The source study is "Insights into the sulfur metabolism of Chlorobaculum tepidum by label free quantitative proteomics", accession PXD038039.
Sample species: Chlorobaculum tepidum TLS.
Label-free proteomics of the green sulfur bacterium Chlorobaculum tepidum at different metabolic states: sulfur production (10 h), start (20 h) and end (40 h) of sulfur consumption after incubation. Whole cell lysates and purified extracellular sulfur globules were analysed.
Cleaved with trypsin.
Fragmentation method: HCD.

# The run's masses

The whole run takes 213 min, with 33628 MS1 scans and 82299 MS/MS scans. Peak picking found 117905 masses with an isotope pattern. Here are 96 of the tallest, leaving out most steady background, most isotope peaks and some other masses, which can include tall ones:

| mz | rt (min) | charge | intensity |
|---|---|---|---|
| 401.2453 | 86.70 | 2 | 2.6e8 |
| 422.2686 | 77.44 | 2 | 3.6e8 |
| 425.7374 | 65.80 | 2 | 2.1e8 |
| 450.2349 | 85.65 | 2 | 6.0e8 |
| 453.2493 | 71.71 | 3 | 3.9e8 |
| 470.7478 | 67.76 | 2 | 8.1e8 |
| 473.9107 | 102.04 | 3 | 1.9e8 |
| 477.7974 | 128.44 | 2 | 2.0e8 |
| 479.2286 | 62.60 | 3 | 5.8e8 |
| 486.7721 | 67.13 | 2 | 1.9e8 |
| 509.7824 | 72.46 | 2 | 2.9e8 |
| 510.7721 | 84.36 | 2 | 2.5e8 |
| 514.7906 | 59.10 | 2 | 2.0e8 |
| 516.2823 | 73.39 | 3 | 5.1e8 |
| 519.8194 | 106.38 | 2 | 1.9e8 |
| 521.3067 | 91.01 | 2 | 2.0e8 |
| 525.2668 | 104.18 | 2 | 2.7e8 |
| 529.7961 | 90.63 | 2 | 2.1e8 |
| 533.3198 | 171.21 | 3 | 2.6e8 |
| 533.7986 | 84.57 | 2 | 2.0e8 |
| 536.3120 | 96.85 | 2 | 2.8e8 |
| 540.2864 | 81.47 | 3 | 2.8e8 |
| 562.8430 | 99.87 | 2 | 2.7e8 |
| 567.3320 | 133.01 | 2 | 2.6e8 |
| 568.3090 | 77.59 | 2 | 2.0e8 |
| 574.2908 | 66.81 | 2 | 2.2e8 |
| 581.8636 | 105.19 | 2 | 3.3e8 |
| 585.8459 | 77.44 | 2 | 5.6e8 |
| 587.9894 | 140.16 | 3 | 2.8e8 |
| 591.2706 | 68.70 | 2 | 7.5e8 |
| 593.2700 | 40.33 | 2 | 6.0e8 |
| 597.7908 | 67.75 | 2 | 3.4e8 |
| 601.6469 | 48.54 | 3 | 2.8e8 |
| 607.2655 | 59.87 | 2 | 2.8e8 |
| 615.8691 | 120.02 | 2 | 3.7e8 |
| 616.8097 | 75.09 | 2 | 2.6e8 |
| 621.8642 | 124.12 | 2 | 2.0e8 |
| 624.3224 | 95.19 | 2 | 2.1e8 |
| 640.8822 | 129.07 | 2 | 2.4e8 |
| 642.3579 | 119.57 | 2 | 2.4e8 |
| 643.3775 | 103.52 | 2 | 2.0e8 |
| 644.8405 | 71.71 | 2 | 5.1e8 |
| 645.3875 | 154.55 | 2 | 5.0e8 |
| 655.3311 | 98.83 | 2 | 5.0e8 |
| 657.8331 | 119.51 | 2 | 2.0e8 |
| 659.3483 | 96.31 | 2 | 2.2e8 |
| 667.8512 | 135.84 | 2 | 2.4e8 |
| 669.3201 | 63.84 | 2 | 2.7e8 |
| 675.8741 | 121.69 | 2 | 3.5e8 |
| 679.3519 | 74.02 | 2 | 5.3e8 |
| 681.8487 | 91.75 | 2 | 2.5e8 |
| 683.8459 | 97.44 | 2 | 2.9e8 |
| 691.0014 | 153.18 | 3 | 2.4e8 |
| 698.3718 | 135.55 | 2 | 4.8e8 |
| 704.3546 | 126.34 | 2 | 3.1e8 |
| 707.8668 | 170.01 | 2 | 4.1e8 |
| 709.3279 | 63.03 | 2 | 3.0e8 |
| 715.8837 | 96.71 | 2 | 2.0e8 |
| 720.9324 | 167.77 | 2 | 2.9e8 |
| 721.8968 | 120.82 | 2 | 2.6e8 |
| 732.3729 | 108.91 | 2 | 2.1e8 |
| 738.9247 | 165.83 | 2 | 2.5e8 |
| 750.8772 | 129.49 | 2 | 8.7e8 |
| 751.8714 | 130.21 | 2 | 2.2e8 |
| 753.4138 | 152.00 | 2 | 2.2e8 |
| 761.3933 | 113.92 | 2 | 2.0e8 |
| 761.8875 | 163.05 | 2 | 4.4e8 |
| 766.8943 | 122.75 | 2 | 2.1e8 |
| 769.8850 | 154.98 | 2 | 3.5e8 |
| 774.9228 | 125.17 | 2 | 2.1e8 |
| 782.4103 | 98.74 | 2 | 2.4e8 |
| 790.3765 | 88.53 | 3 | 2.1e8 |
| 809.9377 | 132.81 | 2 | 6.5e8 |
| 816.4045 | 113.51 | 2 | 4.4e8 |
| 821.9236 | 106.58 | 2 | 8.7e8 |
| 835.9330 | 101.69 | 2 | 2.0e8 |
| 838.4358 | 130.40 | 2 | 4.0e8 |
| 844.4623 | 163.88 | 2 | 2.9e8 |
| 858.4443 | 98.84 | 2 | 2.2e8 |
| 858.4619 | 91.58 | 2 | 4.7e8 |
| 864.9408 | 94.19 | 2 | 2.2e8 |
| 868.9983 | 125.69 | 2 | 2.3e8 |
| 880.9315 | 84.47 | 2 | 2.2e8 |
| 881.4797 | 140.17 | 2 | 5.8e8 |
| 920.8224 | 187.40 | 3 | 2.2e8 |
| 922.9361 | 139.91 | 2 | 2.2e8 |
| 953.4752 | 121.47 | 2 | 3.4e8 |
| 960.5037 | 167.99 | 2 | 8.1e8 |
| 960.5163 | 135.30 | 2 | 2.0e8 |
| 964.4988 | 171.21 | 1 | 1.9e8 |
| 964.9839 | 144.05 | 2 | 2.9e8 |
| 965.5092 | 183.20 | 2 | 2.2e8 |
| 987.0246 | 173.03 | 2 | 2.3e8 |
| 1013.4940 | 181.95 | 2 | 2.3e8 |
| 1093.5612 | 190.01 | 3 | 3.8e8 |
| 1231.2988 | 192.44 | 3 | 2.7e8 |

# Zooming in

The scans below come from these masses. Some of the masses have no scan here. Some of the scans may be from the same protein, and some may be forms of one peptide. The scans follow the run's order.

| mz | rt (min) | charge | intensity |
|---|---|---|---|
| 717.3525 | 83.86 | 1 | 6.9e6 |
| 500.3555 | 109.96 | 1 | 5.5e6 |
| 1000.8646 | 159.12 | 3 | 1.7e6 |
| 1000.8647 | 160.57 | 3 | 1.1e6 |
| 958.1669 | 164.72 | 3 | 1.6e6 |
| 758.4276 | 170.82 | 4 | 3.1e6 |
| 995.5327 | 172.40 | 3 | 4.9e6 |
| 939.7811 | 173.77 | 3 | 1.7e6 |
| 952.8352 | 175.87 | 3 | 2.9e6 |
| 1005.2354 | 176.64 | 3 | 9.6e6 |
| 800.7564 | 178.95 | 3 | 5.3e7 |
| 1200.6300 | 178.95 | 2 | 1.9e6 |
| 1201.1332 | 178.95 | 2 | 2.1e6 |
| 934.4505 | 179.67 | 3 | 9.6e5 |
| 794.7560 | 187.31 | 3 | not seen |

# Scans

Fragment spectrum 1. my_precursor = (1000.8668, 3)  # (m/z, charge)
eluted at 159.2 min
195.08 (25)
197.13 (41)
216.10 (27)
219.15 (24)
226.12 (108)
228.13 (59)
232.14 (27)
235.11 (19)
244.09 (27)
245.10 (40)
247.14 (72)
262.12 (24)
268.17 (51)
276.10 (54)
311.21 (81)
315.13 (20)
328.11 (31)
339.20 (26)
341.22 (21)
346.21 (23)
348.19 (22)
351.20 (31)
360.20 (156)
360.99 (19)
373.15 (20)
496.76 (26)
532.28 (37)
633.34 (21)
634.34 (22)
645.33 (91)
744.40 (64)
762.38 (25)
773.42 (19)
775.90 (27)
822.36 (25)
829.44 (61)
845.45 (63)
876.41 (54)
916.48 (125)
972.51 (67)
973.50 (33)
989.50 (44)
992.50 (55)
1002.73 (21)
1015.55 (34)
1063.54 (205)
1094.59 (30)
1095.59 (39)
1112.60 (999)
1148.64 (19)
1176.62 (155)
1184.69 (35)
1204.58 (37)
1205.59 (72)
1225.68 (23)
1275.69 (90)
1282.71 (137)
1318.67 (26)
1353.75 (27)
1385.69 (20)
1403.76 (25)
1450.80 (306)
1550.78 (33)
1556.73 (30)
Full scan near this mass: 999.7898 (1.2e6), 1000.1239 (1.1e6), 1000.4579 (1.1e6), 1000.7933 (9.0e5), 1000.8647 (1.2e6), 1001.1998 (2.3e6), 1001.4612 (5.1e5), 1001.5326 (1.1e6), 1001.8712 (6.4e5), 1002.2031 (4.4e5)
Peptide: KLSGQDSLYAIVQM(ox)PAGIPVATVGIDNAR 99%
Fragment assignments:
- y3 +NAR, 360.20
- y6 +GID, 645.33
- y7 +V, 744.40
- y8 +T, 845.45
- y9 +A, 916.48
- y10 +V, 1015.55
- y11 +P, 1112.60
- y12 +I, 1225.68
- y13 +G, 1282.71
- y14 +A, 1353.75
- y15 +P, 1450.80
- b8, 829.44
- b9 +Y, 992.50
- b9++, 496.76
- b10 +A, 1063.54
- b10++, 532.28
- b11 +I, 1176.62
- b12 +V, 1275.69
- b13 +Q, 1403.76
- b14 +M(ox), 1550.78
- b14++, 775.90
- y11-H2O, 1094.59
- b3-H2O, 311.21
- a11, 1148.64
- int PV, 197.13
- int QD-CO, 216.10
- int PAG, 226.12
- int VQ, 228.13
- int YA, 235.11
- int QD, 244.09
- int M(ox)P, 245.10
- int GIP, 268.17
- int QM(ox), 276.10
- int PAGI, 339.20
- int IVQ, 341.22
- int LYA, 348.19
- int QM(ox)P, 373.15
- y11-H2O isotope, 1095.59
Apparently also in the isolation window: GFGFVEMPDDAEANEAISQLNESSLNGR, 3+, precursor 999.79. Ions: y2 232.14, b3 262.12, y6 633.34, y8 876.41, y9 989.50, y11 1204.58

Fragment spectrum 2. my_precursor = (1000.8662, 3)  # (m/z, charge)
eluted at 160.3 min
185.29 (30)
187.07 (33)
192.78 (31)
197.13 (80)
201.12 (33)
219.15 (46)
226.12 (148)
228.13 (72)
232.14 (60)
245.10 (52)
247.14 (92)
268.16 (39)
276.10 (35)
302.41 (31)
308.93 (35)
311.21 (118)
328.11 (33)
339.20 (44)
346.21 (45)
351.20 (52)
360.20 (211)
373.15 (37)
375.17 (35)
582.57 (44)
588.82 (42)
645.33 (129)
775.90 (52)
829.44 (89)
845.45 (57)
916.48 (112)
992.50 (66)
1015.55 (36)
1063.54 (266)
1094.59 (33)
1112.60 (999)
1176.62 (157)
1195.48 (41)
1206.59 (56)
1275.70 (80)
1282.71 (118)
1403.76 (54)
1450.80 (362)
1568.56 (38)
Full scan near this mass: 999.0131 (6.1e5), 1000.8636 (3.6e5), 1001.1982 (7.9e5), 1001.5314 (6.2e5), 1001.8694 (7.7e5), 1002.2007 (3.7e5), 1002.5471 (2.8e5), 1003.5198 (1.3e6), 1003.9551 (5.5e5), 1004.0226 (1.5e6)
Same precursor as scan 1. Recurring here: scan 1's y3, y6, y8, y9, y10, y11, y13 and y15.
Peptide: KLSGQDSLYAIVQM(ox)PAGIPVATVGIDNAR 99%
Fragment assignments:
- y3 +NAR, 360.20
- y6 +GID, 645.33
- y8 +TV, 845.45
- y9 +A, 916.48
- y10 +V, 1015.55
- y11 +P, 1112.60
- y13 +GI, 1282.71
- y15 +PA, 1450.80
- b8, 829.44
- b9 +Y, 992.50
- b10 +A, 1063.54
- b11 +I, 1176.62
- b11++, 588.82
- b12 +V, 1275.70
- b13 +Q, 1403.76
- b14++ +M(ox), 775.90
- y11-H2O, 1094.59
- b3-H2O, 311.21
- int PV, 197.13
- int LS, 201.12
- int PAG, 226.12
- int VQ, 228.13
- int M(ox)P, 245.10
- int GIP, 268.16
- int QM(ox), 276.10
- int PAGI, 339.20
- int QM(ox)P, 373.15
- int VQM(ox), 375.17

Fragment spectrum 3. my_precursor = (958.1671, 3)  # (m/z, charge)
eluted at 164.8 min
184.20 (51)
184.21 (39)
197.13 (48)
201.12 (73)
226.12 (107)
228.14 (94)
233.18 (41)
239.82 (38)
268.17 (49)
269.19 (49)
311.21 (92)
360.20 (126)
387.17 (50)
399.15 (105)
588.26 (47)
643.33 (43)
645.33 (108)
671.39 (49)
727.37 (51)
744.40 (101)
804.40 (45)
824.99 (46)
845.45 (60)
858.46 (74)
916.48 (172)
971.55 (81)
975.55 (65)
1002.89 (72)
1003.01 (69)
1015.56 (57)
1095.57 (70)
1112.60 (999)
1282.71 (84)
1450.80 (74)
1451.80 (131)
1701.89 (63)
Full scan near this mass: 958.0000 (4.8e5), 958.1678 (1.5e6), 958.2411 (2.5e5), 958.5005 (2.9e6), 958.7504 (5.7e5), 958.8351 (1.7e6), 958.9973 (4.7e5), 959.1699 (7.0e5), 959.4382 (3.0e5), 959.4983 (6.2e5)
Against scan 2, this peptide measures about 128.10 Da lighter. Recurring here: that scan's y3, y6, y8, y9, y10, y11, y13 and y15.
Peptide: LSGQDSLYAIVQM(ox)PAGIPVATVGIDNAR 90%
Fragment assignments:
- y3 +NAR, 360.20
- y6 +GID, 645.33
- y7 +V, 744.40
- y8 +T, 845.45
- y9 +A, 916.48
- y10 +V, 1015.56
- y11 +P, 1112.60
- y13 +GI, 1282.71
- y15 +PA, 1450.80
- b2 +LS, 201.12
- b6, 588.26
- y7-NH3, 727.37
- y11-NH3, 1095.57
- int PV, 197.13
- int PAG, 226.12
- int VQ, 228.14
- int GIP, 268.17
- y15 isotope, 1451.80

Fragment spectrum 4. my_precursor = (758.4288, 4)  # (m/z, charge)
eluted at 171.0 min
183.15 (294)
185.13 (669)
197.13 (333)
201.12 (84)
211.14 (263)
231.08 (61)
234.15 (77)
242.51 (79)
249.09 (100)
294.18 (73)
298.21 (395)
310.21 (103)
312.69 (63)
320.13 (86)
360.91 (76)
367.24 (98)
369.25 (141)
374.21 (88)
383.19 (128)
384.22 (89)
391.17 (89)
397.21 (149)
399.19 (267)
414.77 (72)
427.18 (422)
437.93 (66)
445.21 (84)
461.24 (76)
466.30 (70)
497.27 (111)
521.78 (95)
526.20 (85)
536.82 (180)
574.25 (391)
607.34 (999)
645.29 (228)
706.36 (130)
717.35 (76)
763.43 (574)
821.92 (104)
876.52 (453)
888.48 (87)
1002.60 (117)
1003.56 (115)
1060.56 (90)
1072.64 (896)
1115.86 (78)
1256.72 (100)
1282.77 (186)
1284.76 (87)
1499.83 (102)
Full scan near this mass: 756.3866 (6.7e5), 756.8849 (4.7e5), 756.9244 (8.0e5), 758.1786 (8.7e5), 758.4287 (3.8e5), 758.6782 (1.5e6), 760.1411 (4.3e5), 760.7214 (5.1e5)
Peptide: AIIAGAGGAAHLPGVTAAM(ox)TPLPVIGVPIYSK selected as M+1 85%
Fragment assignments:
- y2 +SK, 234.15
- y3 +Y, 397.21
- y5 +PI, 607.34
- y7 +GV, 763.43
- y8 +I, 876.52
- y10 +PV, 1072.64
- y10++, 536.82
- y12 +PL, 1282.77
- b2 +AI, 185.13
- b3 +I, 298.21
- b4 +A, 369.25
- b15, 1256.72
- b18 +TAA, 1499.83
- int LP-CO, 183.15
- int PV, 197.13
- int VT, 201.12
- int LP, 211.14
- int M(ox)T-H2O, 231.08
- int M(ox)T, 249.09
- int LPV, 310.21
- int AM(ox)T, 320.13
- int LPGV, 367.24
- int PIY, 374.21
- int TAAM(ox), 391.17
- int PIYS, 461.24
- int PVIGV, 466.30
- int PGVTAA, 497.27

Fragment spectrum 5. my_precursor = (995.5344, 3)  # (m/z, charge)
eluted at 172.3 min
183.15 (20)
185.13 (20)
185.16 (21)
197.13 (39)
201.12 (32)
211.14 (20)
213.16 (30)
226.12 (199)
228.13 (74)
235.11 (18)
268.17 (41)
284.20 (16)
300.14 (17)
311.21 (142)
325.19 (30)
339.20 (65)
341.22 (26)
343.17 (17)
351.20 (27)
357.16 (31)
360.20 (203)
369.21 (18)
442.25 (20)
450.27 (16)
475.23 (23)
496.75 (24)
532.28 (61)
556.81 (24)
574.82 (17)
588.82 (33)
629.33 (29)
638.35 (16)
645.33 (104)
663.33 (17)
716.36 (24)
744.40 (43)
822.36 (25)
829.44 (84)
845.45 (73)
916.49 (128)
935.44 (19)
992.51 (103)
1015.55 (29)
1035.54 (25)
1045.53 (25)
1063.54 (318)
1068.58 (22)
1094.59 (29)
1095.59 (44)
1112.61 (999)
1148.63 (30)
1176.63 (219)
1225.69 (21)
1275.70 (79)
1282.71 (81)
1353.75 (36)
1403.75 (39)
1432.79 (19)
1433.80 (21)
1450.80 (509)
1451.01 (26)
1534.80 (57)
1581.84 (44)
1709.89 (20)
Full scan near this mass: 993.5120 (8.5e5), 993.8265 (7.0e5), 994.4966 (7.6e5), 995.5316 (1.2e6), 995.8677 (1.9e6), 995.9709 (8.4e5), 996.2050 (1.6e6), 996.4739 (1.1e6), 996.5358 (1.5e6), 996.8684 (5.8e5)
Compared with scan 2, the neutral mass is about 16.00 Da lighter. Shared peaks include scan 2's y3, y6, y8, y9, y10, y11, y13 and y15.
Peptide: KLSGQDSLYAIVQMPAGIPVATVGIDNAR 99%
Fragment assignments:
- y3 +NAR, 360.20
- y4 +D, 475.23
- y6 +GI, 645.33
- y7 +V, 744.40
- y8 +T, 845.45
- y9 +A, 916.49
- y10 +V, 1015.55
- y11 +P, 1112.61
- y11++, 556.81
- y12 +I, 1225.69
- y13 +G, 1282.71
- y14 +A, 1353.75
- y15 +P, 1450.80
- y16 +M, 1581.84
- y17 +Q, 1709.89
- b6, 629.33
- b7 +S, 716.36
- b8 +L, 829.44
- b9 +Y, 992.51
- b9++, 496.75
- b10 +A, 1063.54
- b10++, 532.28
- b11 +I, 1176.63
- b11++, 588.82
- b12 +V, 1275.70
- b12++, 638.35
- b13 +Q, 1403.75
- b14 +M, 1534.80
- y3-NH3, 343.17
- y11-H2O, 1094.59
- y11-NH3, 1095.59
- y15-H2O, 1432.79
- b3-H2O, 311.21
- b4-NH3, 369.21
- b10-H2O, 1045.53
- a10, 1035.54
- a11, 1148.63
- int IP-CO, 183.15
- int AI, 185.13
- int IV-CO, 185.16
- int PV, 197.13
- int LS, 201.12
- int IP, 211.14
- int IV, 213.16
- int PAG, 226.12
- int VQ, 228.13
- int YA, 235.11
- int GIP, 268.17
- int AIV, 284.20
- int MPA, 300.14
- int PAGI, 339.20
- int IVQ, 341.22
- int QMP, 357.16
- y15-H2O isotope, 1433.80

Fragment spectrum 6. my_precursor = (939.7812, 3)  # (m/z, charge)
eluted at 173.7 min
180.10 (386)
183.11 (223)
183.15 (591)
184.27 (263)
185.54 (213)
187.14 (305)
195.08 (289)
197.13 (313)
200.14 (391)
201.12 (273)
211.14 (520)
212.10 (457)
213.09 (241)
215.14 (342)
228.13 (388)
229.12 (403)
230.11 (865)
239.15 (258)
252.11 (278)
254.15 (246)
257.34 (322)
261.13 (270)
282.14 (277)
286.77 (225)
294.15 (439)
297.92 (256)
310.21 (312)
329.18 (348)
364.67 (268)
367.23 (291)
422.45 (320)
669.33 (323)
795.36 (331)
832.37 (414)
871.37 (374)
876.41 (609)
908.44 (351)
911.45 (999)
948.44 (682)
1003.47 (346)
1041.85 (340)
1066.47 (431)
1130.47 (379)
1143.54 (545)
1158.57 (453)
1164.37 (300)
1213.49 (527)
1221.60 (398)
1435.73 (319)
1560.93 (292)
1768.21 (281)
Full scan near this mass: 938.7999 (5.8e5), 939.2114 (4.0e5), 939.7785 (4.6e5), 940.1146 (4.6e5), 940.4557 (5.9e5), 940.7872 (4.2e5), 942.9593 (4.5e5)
Peptide: TQVSFDAQAPLVGILM(ox)GSDSDFDIM(ox)K 90%
Fragment assignments:
- y2 +M(ox)K, 294.15
- y5 +FDI, 669.33
- y10, 1130.47
- b2 +TQ, 230.11
- b3 +V, 329.18
- b9, 948.44
- b11 +PL, 1158.57
- y10-CH4SO, 1066.47
- b2-H2O, 212.10
- b2-NH3, 213.09
- int PLV, 310.21
- int PLVG, 367.23

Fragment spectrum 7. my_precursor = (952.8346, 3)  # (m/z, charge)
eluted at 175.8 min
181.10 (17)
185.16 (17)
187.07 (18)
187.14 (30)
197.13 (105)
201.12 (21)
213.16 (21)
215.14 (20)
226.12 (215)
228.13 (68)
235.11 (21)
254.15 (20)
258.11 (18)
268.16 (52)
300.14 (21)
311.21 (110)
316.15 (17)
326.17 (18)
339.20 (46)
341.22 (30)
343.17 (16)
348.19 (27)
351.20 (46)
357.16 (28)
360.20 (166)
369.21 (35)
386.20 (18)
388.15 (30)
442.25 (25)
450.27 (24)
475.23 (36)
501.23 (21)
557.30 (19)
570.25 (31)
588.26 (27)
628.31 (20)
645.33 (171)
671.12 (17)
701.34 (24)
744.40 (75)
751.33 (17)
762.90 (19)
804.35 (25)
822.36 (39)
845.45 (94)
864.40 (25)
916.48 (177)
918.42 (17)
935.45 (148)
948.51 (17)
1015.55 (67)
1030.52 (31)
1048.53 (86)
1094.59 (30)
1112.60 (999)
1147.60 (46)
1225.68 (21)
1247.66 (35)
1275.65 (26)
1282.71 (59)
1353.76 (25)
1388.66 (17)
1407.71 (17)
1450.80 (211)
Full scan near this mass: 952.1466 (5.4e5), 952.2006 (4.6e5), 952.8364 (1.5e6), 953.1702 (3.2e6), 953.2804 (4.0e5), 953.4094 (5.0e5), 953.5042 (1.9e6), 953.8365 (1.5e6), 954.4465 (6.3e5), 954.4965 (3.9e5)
Against scan 3, the neutral mass is about 16.00 Da lighter. Shared peaks include that scan's y6, y7, y8, y9, y10, y11, y13 and y15.
Peptide: LSGQDSLYAIVQMPAGIPVATVGIDNAR 99%
Fragment assignments:
- y3 +NAR, 360.20
- y4 +D, 475.23
- y6 +GI, 645.33
- y7 +V, 744.40
- y8 +T, 845.45
- y9 +A, 916.48
- y10 +V, 1015.55
- y11 +P, 1112.60
- y12 +I, 1225.68
- y13 +G, 1282.71
- y14 +A, 1353.76
- y15 +P, 1450.80
- b2 +LS, 201.12
- b4 +GQ, 386.20
- b5 +D, 501.23
- b6 +S, 588.26
- b7 +L, 701.34
- b8 +Y, 864.40
- b9 +A, 935.45
- b10 +I, 1048.53
- b11 +V, 1147.60
- b12 +Q, 1275.65
- y3-NH3, 343.17
- y6-NH3, 628.31
- y11-H2O, 1094.59
- b6-H2O, 570.25
- b9-NH3, 918.42
- b10-H2O, 1030.52
- a12, 1247.66
- int IV-CO, 185.16
- int PV, 197.13
- int IV, 213.16
- int PAG, 226.12
- int VQ, 228.13
- int YA, 235.11
- int GIP, 268.16
- int MPA, 300.14
- int DSL, 316.15
- int PAGI, 339.20
- int IVQ, 341.22
- int LYA, 348.19
- int QMP, 357.16
- int PVAT, 369.21
- int SGQD, 388.15

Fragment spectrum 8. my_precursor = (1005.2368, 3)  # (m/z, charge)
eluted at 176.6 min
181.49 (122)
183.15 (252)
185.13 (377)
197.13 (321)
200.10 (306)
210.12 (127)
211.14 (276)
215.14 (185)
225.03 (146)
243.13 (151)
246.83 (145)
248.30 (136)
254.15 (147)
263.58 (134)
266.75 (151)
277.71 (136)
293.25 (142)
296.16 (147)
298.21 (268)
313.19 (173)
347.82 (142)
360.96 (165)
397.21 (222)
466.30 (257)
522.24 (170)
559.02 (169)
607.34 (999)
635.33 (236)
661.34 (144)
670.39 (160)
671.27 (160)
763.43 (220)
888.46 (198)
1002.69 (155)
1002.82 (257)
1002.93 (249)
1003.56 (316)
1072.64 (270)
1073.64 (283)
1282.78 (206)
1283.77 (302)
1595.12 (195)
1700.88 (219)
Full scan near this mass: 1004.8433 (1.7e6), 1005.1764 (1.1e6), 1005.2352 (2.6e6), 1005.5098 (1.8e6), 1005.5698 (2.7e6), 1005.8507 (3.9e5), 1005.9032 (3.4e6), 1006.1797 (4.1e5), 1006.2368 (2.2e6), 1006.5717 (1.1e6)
Peptide: AIIAGAGGAAHLPGVTAAMTPLPVIGVPIYSK 90%
Fragment assignments:
- y3 +YSK, 397.21
- y5 +PI, 607.34
- y7 +GV, 763.43
- y10 +PVI, 1072.64
- y12 +PL, 1282.78
- b2 +AI, 185.13
- b3 +I, 298.21
- b12, 1003.56
- b16-H2O++, 670.39
- int AGA, 200.10
- int PGV, 254.15
- int IAGA, 313.19
- int PVIGV, 466.30
- y10 isotope, 1073.64
- y12 isotope, 1283.77

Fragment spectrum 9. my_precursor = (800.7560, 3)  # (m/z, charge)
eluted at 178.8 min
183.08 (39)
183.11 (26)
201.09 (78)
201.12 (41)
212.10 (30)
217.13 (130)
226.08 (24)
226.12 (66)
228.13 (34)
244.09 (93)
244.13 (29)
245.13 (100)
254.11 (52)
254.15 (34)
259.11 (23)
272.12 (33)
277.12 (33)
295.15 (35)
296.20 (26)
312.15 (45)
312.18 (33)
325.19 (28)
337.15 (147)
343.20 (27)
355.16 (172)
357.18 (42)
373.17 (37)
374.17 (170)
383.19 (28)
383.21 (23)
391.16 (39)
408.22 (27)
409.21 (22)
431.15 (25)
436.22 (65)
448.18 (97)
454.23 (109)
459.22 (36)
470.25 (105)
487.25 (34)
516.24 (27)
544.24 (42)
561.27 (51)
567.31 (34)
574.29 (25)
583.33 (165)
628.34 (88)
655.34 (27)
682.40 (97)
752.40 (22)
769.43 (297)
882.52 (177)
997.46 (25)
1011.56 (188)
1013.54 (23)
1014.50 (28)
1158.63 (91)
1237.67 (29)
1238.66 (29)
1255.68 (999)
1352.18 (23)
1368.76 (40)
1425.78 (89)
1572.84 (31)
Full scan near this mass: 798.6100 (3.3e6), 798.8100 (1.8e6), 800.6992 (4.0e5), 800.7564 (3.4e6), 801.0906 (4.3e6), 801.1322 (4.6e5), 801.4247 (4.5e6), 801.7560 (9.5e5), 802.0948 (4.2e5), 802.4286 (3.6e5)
Peptide: EAATVLNEFGIPFEISVISAHR 99%
Fragment assignments:
- y2 +HR, 312.18
- y3 +A, 383.21
- y4 +S, 470.25
- y5 +I, 583.33
- y6 +V, 682.40
- y7 +S, 769.43
- y8 +I, 882.52
- y9 +E, 1011.56
- y10 +F, 1158.63
- y11 +P, 1255.68
- y11++, 628.34
- y12 +I, 1368.76
- y13 +G, 1425.78
- y14 +F, 1572.84
- b2 +EA, 201.09
- b3 +A, 272.12
- b4 +T, 373.17
- y2-NH3, 295.15
- y7-NH3, 752.40
- y11-H2O, 1237.67
- y11-NH3, 1238.66
- b2-H2O, 183.08
- b3-H2O, 254.11
- b4-H2O, 355.16
- b5-H2O, 454.23
- b6-H2O, 567.31
- a3, 244.13
- int TV-H2O, 183.11
- int TV, 201.12
- int PF-CO, 217.13
- int NE-H2O, 226.08
- int LN, 228.13
- int NE, 244.09
- int PF, 245.13
- int EF-H2O, 259.11
- int EF, 277.12
- int AATV, 343.20
- int LNE, 357.18
- int PFE, 374.17
- int NEF, 391.16
- int NEFG, 448.18
- int IPFE, 487.25
- int PFEIS, 574.29

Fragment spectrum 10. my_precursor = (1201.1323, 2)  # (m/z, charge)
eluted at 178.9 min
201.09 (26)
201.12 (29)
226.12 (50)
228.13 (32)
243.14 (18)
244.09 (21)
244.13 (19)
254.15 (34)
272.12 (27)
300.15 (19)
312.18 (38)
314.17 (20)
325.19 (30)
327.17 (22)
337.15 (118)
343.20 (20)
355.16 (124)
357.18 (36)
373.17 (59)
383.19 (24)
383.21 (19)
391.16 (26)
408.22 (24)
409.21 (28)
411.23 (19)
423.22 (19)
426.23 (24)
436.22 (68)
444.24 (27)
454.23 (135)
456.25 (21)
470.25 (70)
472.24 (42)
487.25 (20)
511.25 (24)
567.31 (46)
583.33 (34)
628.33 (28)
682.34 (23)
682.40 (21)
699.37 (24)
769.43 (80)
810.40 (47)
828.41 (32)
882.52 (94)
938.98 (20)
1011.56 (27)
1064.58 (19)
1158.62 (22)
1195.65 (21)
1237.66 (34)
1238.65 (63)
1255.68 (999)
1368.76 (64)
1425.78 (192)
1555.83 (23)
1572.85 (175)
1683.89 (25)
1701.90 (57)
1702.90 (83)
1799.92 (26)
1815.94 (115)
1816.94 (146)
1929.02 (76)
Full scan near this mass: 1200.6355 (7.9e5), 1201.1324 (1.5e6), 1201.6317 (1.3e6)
Peptide: EAATVLNEFGIPFEISVISAHR selected as M+1 99%
Fragment assignments:
- y2 +HR, 312.18
- y3 +A, 383.21
- y4 +S, 470.25
- y5 +I, 583.33
- y6 +V, 682.40
- y7 +S, 769.43
- y8 +I, 882.52
- y9 +E, 1011.56
- y10 +F, 1158.62
- y11 +P, 1255.68
- y12 +I, 1368.76
- y13 +G, 1425.78
- y14 +F, 1572.85
- y15 +E, 1701.90
- y16 +N, 1815.94
- y17 +L, 1929.02
- b2 +EA, 201.09
- b3 +A, 272.12
- b4 +T, 373.17
- b5 +V, 472.24
- b7 +LN, 699.37
- b8 +E, 828.41
- y11-H2O, 1237.66
- y11-NH3, 1238.65
- y14-NH3, 1555.83
- y15-H2O, 1683.89
- b4-H2O, 355.16
- b5-H2O, 454.23
- b6-H2O, 567.31
- b7-NH3, 682.34
- b8-H2O, 810.40
- b17-H2O, 1799.92
- a3, 244.13
- a5, 444.24
- int TV, 201.12
- int LN, 228.13
- int EI, 243.14
- int NE, 244.09
- int AATV, 343.20
- int LNE, 357.18
- int NEF, 391.16
- int VLNE, 456.25
- int IPFE, 487.25
- y15 isotope, 1702.90
- y16 isotope, 1816.94

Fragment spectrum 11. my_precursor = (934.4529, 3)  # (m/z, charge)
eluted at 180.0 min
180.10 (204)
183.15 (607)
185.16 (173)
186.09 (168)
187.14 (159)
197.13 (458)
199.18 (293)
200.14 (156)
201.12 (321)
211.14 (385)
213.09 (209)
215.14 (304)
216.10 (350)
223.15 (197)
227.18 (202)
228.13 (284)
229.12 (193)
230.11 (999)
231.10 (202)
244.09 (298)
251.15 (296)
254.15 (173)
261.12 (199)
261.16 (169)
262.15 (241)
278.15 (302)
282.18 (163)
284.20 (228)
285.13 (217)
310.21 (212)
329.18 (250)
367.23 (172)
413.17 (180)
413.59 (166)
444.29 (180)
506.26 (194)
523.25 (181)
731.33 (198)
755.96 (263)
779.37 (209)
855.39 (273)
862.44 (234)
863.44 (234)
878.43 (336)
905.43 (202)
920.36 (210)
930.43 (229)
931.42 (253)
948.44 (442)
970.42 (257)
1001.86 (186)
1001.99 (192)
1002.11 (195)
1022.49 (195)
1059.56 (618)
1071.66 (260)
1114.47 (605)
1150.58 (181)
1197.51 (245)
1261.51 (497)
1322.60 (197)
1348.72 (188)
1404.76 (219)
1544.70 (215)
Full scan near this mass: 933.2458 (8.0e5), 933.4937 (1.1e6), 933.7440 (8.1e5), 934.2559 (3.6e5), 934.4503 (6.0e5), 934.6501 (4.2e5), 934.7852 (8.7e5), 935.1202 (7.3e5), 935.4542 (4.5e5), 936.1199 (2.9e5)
Relative to scan 6, this peptide measures about 15.98 Da lighter. Shared peaks include that scan's b2, b3 and b9. Shifted by that mass: that scan's y10 to 1114.47.
Peptide: TQVSFDAQAPLVGILM(ox)GSDSDFDIMK 90%
Fragment assignments:
- y2 +MK, 278.15
- y4 +DI, 506.26
- y7 +SDF, 855.39
- y8 +D, 970.42
- y10 +GS, 1114.47
- y11 +M(ox), 1261.51
- y14 +GIL, 1544.70
- b2 +TQ, 230.11
- b3 +V, 329.18
- b9, 948.44
- y2-NH3, 261.12
- y11-CH4SO, 1197.51
- b2-NH3, 213.09
- b7-H2O, 731.33
- b9-H2O, 930.43
- b9-NH3, 931.42
- int APL, 282.18
- int GIL, 284.20
- int PLV, 310.21
- int PLVG, 367.23

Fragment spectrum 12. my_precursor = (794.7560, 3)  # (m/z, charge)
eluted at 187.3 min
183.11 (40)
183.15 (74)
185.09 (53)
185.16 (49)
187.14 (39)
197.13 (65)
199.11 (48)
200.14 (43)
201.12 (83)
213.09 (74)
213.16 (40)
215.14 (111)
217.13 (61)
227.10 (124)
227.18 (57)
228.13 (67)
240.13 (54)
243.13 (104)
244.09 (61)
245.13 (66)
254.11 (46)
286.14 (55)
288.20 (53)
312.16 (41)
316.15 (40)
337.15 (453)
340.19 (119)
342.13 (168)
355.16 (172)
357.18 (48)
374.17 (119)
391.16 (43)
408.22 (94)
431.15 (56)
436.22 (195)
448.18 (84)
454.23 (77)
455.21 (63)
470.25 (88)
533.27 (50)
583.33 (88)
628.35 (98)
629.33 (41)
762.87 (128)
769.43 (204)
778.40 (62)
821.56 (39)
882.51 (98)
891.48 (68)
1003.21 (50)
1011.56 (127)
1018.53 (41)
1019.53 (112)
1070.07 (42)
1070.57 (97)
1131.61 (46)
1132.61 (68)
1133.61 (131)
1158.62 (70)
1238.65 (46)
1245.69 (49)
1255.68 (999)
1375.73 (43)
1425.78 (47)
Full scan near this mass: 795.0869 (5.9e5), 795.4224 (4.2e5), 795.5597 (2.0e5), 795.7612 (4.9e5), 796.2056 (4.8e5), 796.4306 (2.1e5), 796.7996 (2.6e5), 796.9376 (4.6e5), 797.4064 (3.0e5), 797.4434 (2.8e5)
Against scan 9, the neutral mass is about 18.00 Da lighter. The peaks in common include that scan's y5, y7, y8, y9, y10, y11, y11++ and y13.
Peptide: (pyro)-EAATVLNEFGIPFEISVISAHR 75%
Fragment assignments:
- y4, 470.25
- y5 +I, 583.33
- y7 +SV, 769.43
- y8 +I, 882.51
- y9 +E, 1011.56
- y10 +F, 1158.62
- y11 +P, 1255.68
- y11++, 628.35
- y13 +GI, 1425.78
- b3 +(pyro)-EAA, 254.11
- b4 +T, 355.16
- b5 +V, 454.23
- y11-NH3, 1238.65
- b4-H2O, 337.15
- b5-H2O, 436.22
- int TV-H2O, 183.11
- int VL-CO, 185.16
- int LN-CO, 200.14
- int TV, 201.12
- int VL, 213.16
- int EI-CO, 215.14
- int PF-CO, 217.13
- int LN, 228.13
- int EI, 243.13
- int NE, 244.09
- int PF, 245.13
- int LNE, 357.18
- int PFE, 374.17
- int NEF, 391.16
- int NEFG, 448.18

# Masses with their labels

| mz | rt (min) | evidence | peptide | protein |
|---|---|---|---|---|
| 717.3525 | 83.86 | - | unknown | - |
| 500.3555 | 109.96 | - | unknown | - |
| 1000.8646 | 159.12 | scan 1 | KLSGQDSLYAIVQM(ox)PAGIPVATVGIDNAR | purE |
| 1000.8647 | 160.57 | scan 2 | KLSGQDSLYAIVQM(ox)PAGIPVATVGIDNAR | purE |
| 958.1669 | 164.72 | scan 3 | LSGQDSLYAIVQM(ox)PAGIPVATVGIDNAR | purE |
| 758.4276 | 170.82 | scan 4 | AIIAGAGGAAHLPGVTAAM(ox)TPLPVIGVPIYSK selected as M+1 | purE |
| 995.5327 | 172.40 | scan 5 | KLSGQDSLYAIVQMPAGIPVATVGIDNAR | purE |
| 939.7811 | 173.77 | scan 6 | TQVSFDAQAPLVGILM(ox)GSDSDFDIM(ox)K | purE |
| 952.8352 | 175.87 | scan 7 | LSGQDSLYAIVQMPAGIPVATVGIDNAR | purE |
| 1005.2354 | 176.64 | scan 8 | AIIAGAGGAAHLPGVTAAMTPLPVIGVPIYSK | purE |
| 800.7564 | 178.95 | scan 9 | EAATVLNEFGIPFEISVISAHR | purE |
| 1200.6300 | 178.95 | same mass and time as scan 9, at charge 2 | EAATVLNEFGIPFEISVISAHR | purE |
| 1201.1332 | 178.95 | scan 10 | EAATVLNEFGIPFEISVISAHR selected as M+1 | purE |
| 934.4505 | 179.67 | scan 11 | TQVSFDAQAPLVGILM(ox)GSDSDFDIMK | purE |
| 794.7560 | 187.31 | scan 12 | (pyro)-EAATVLNEFGIPFEISVISAHR (uncertain) | purE, if the peptide is right |

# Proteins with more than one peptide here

- Scans 1, 2, 3, 4, 5, 6, 7, 8, 9, 10 and 11: 5 peptides of N5-carboxyaminoimidazole ribonucleotide mutase (purE, Q8KFF6). These scans cover residues 2-49 and 68-128 of its 175 residues. Scan 12 may belong here too.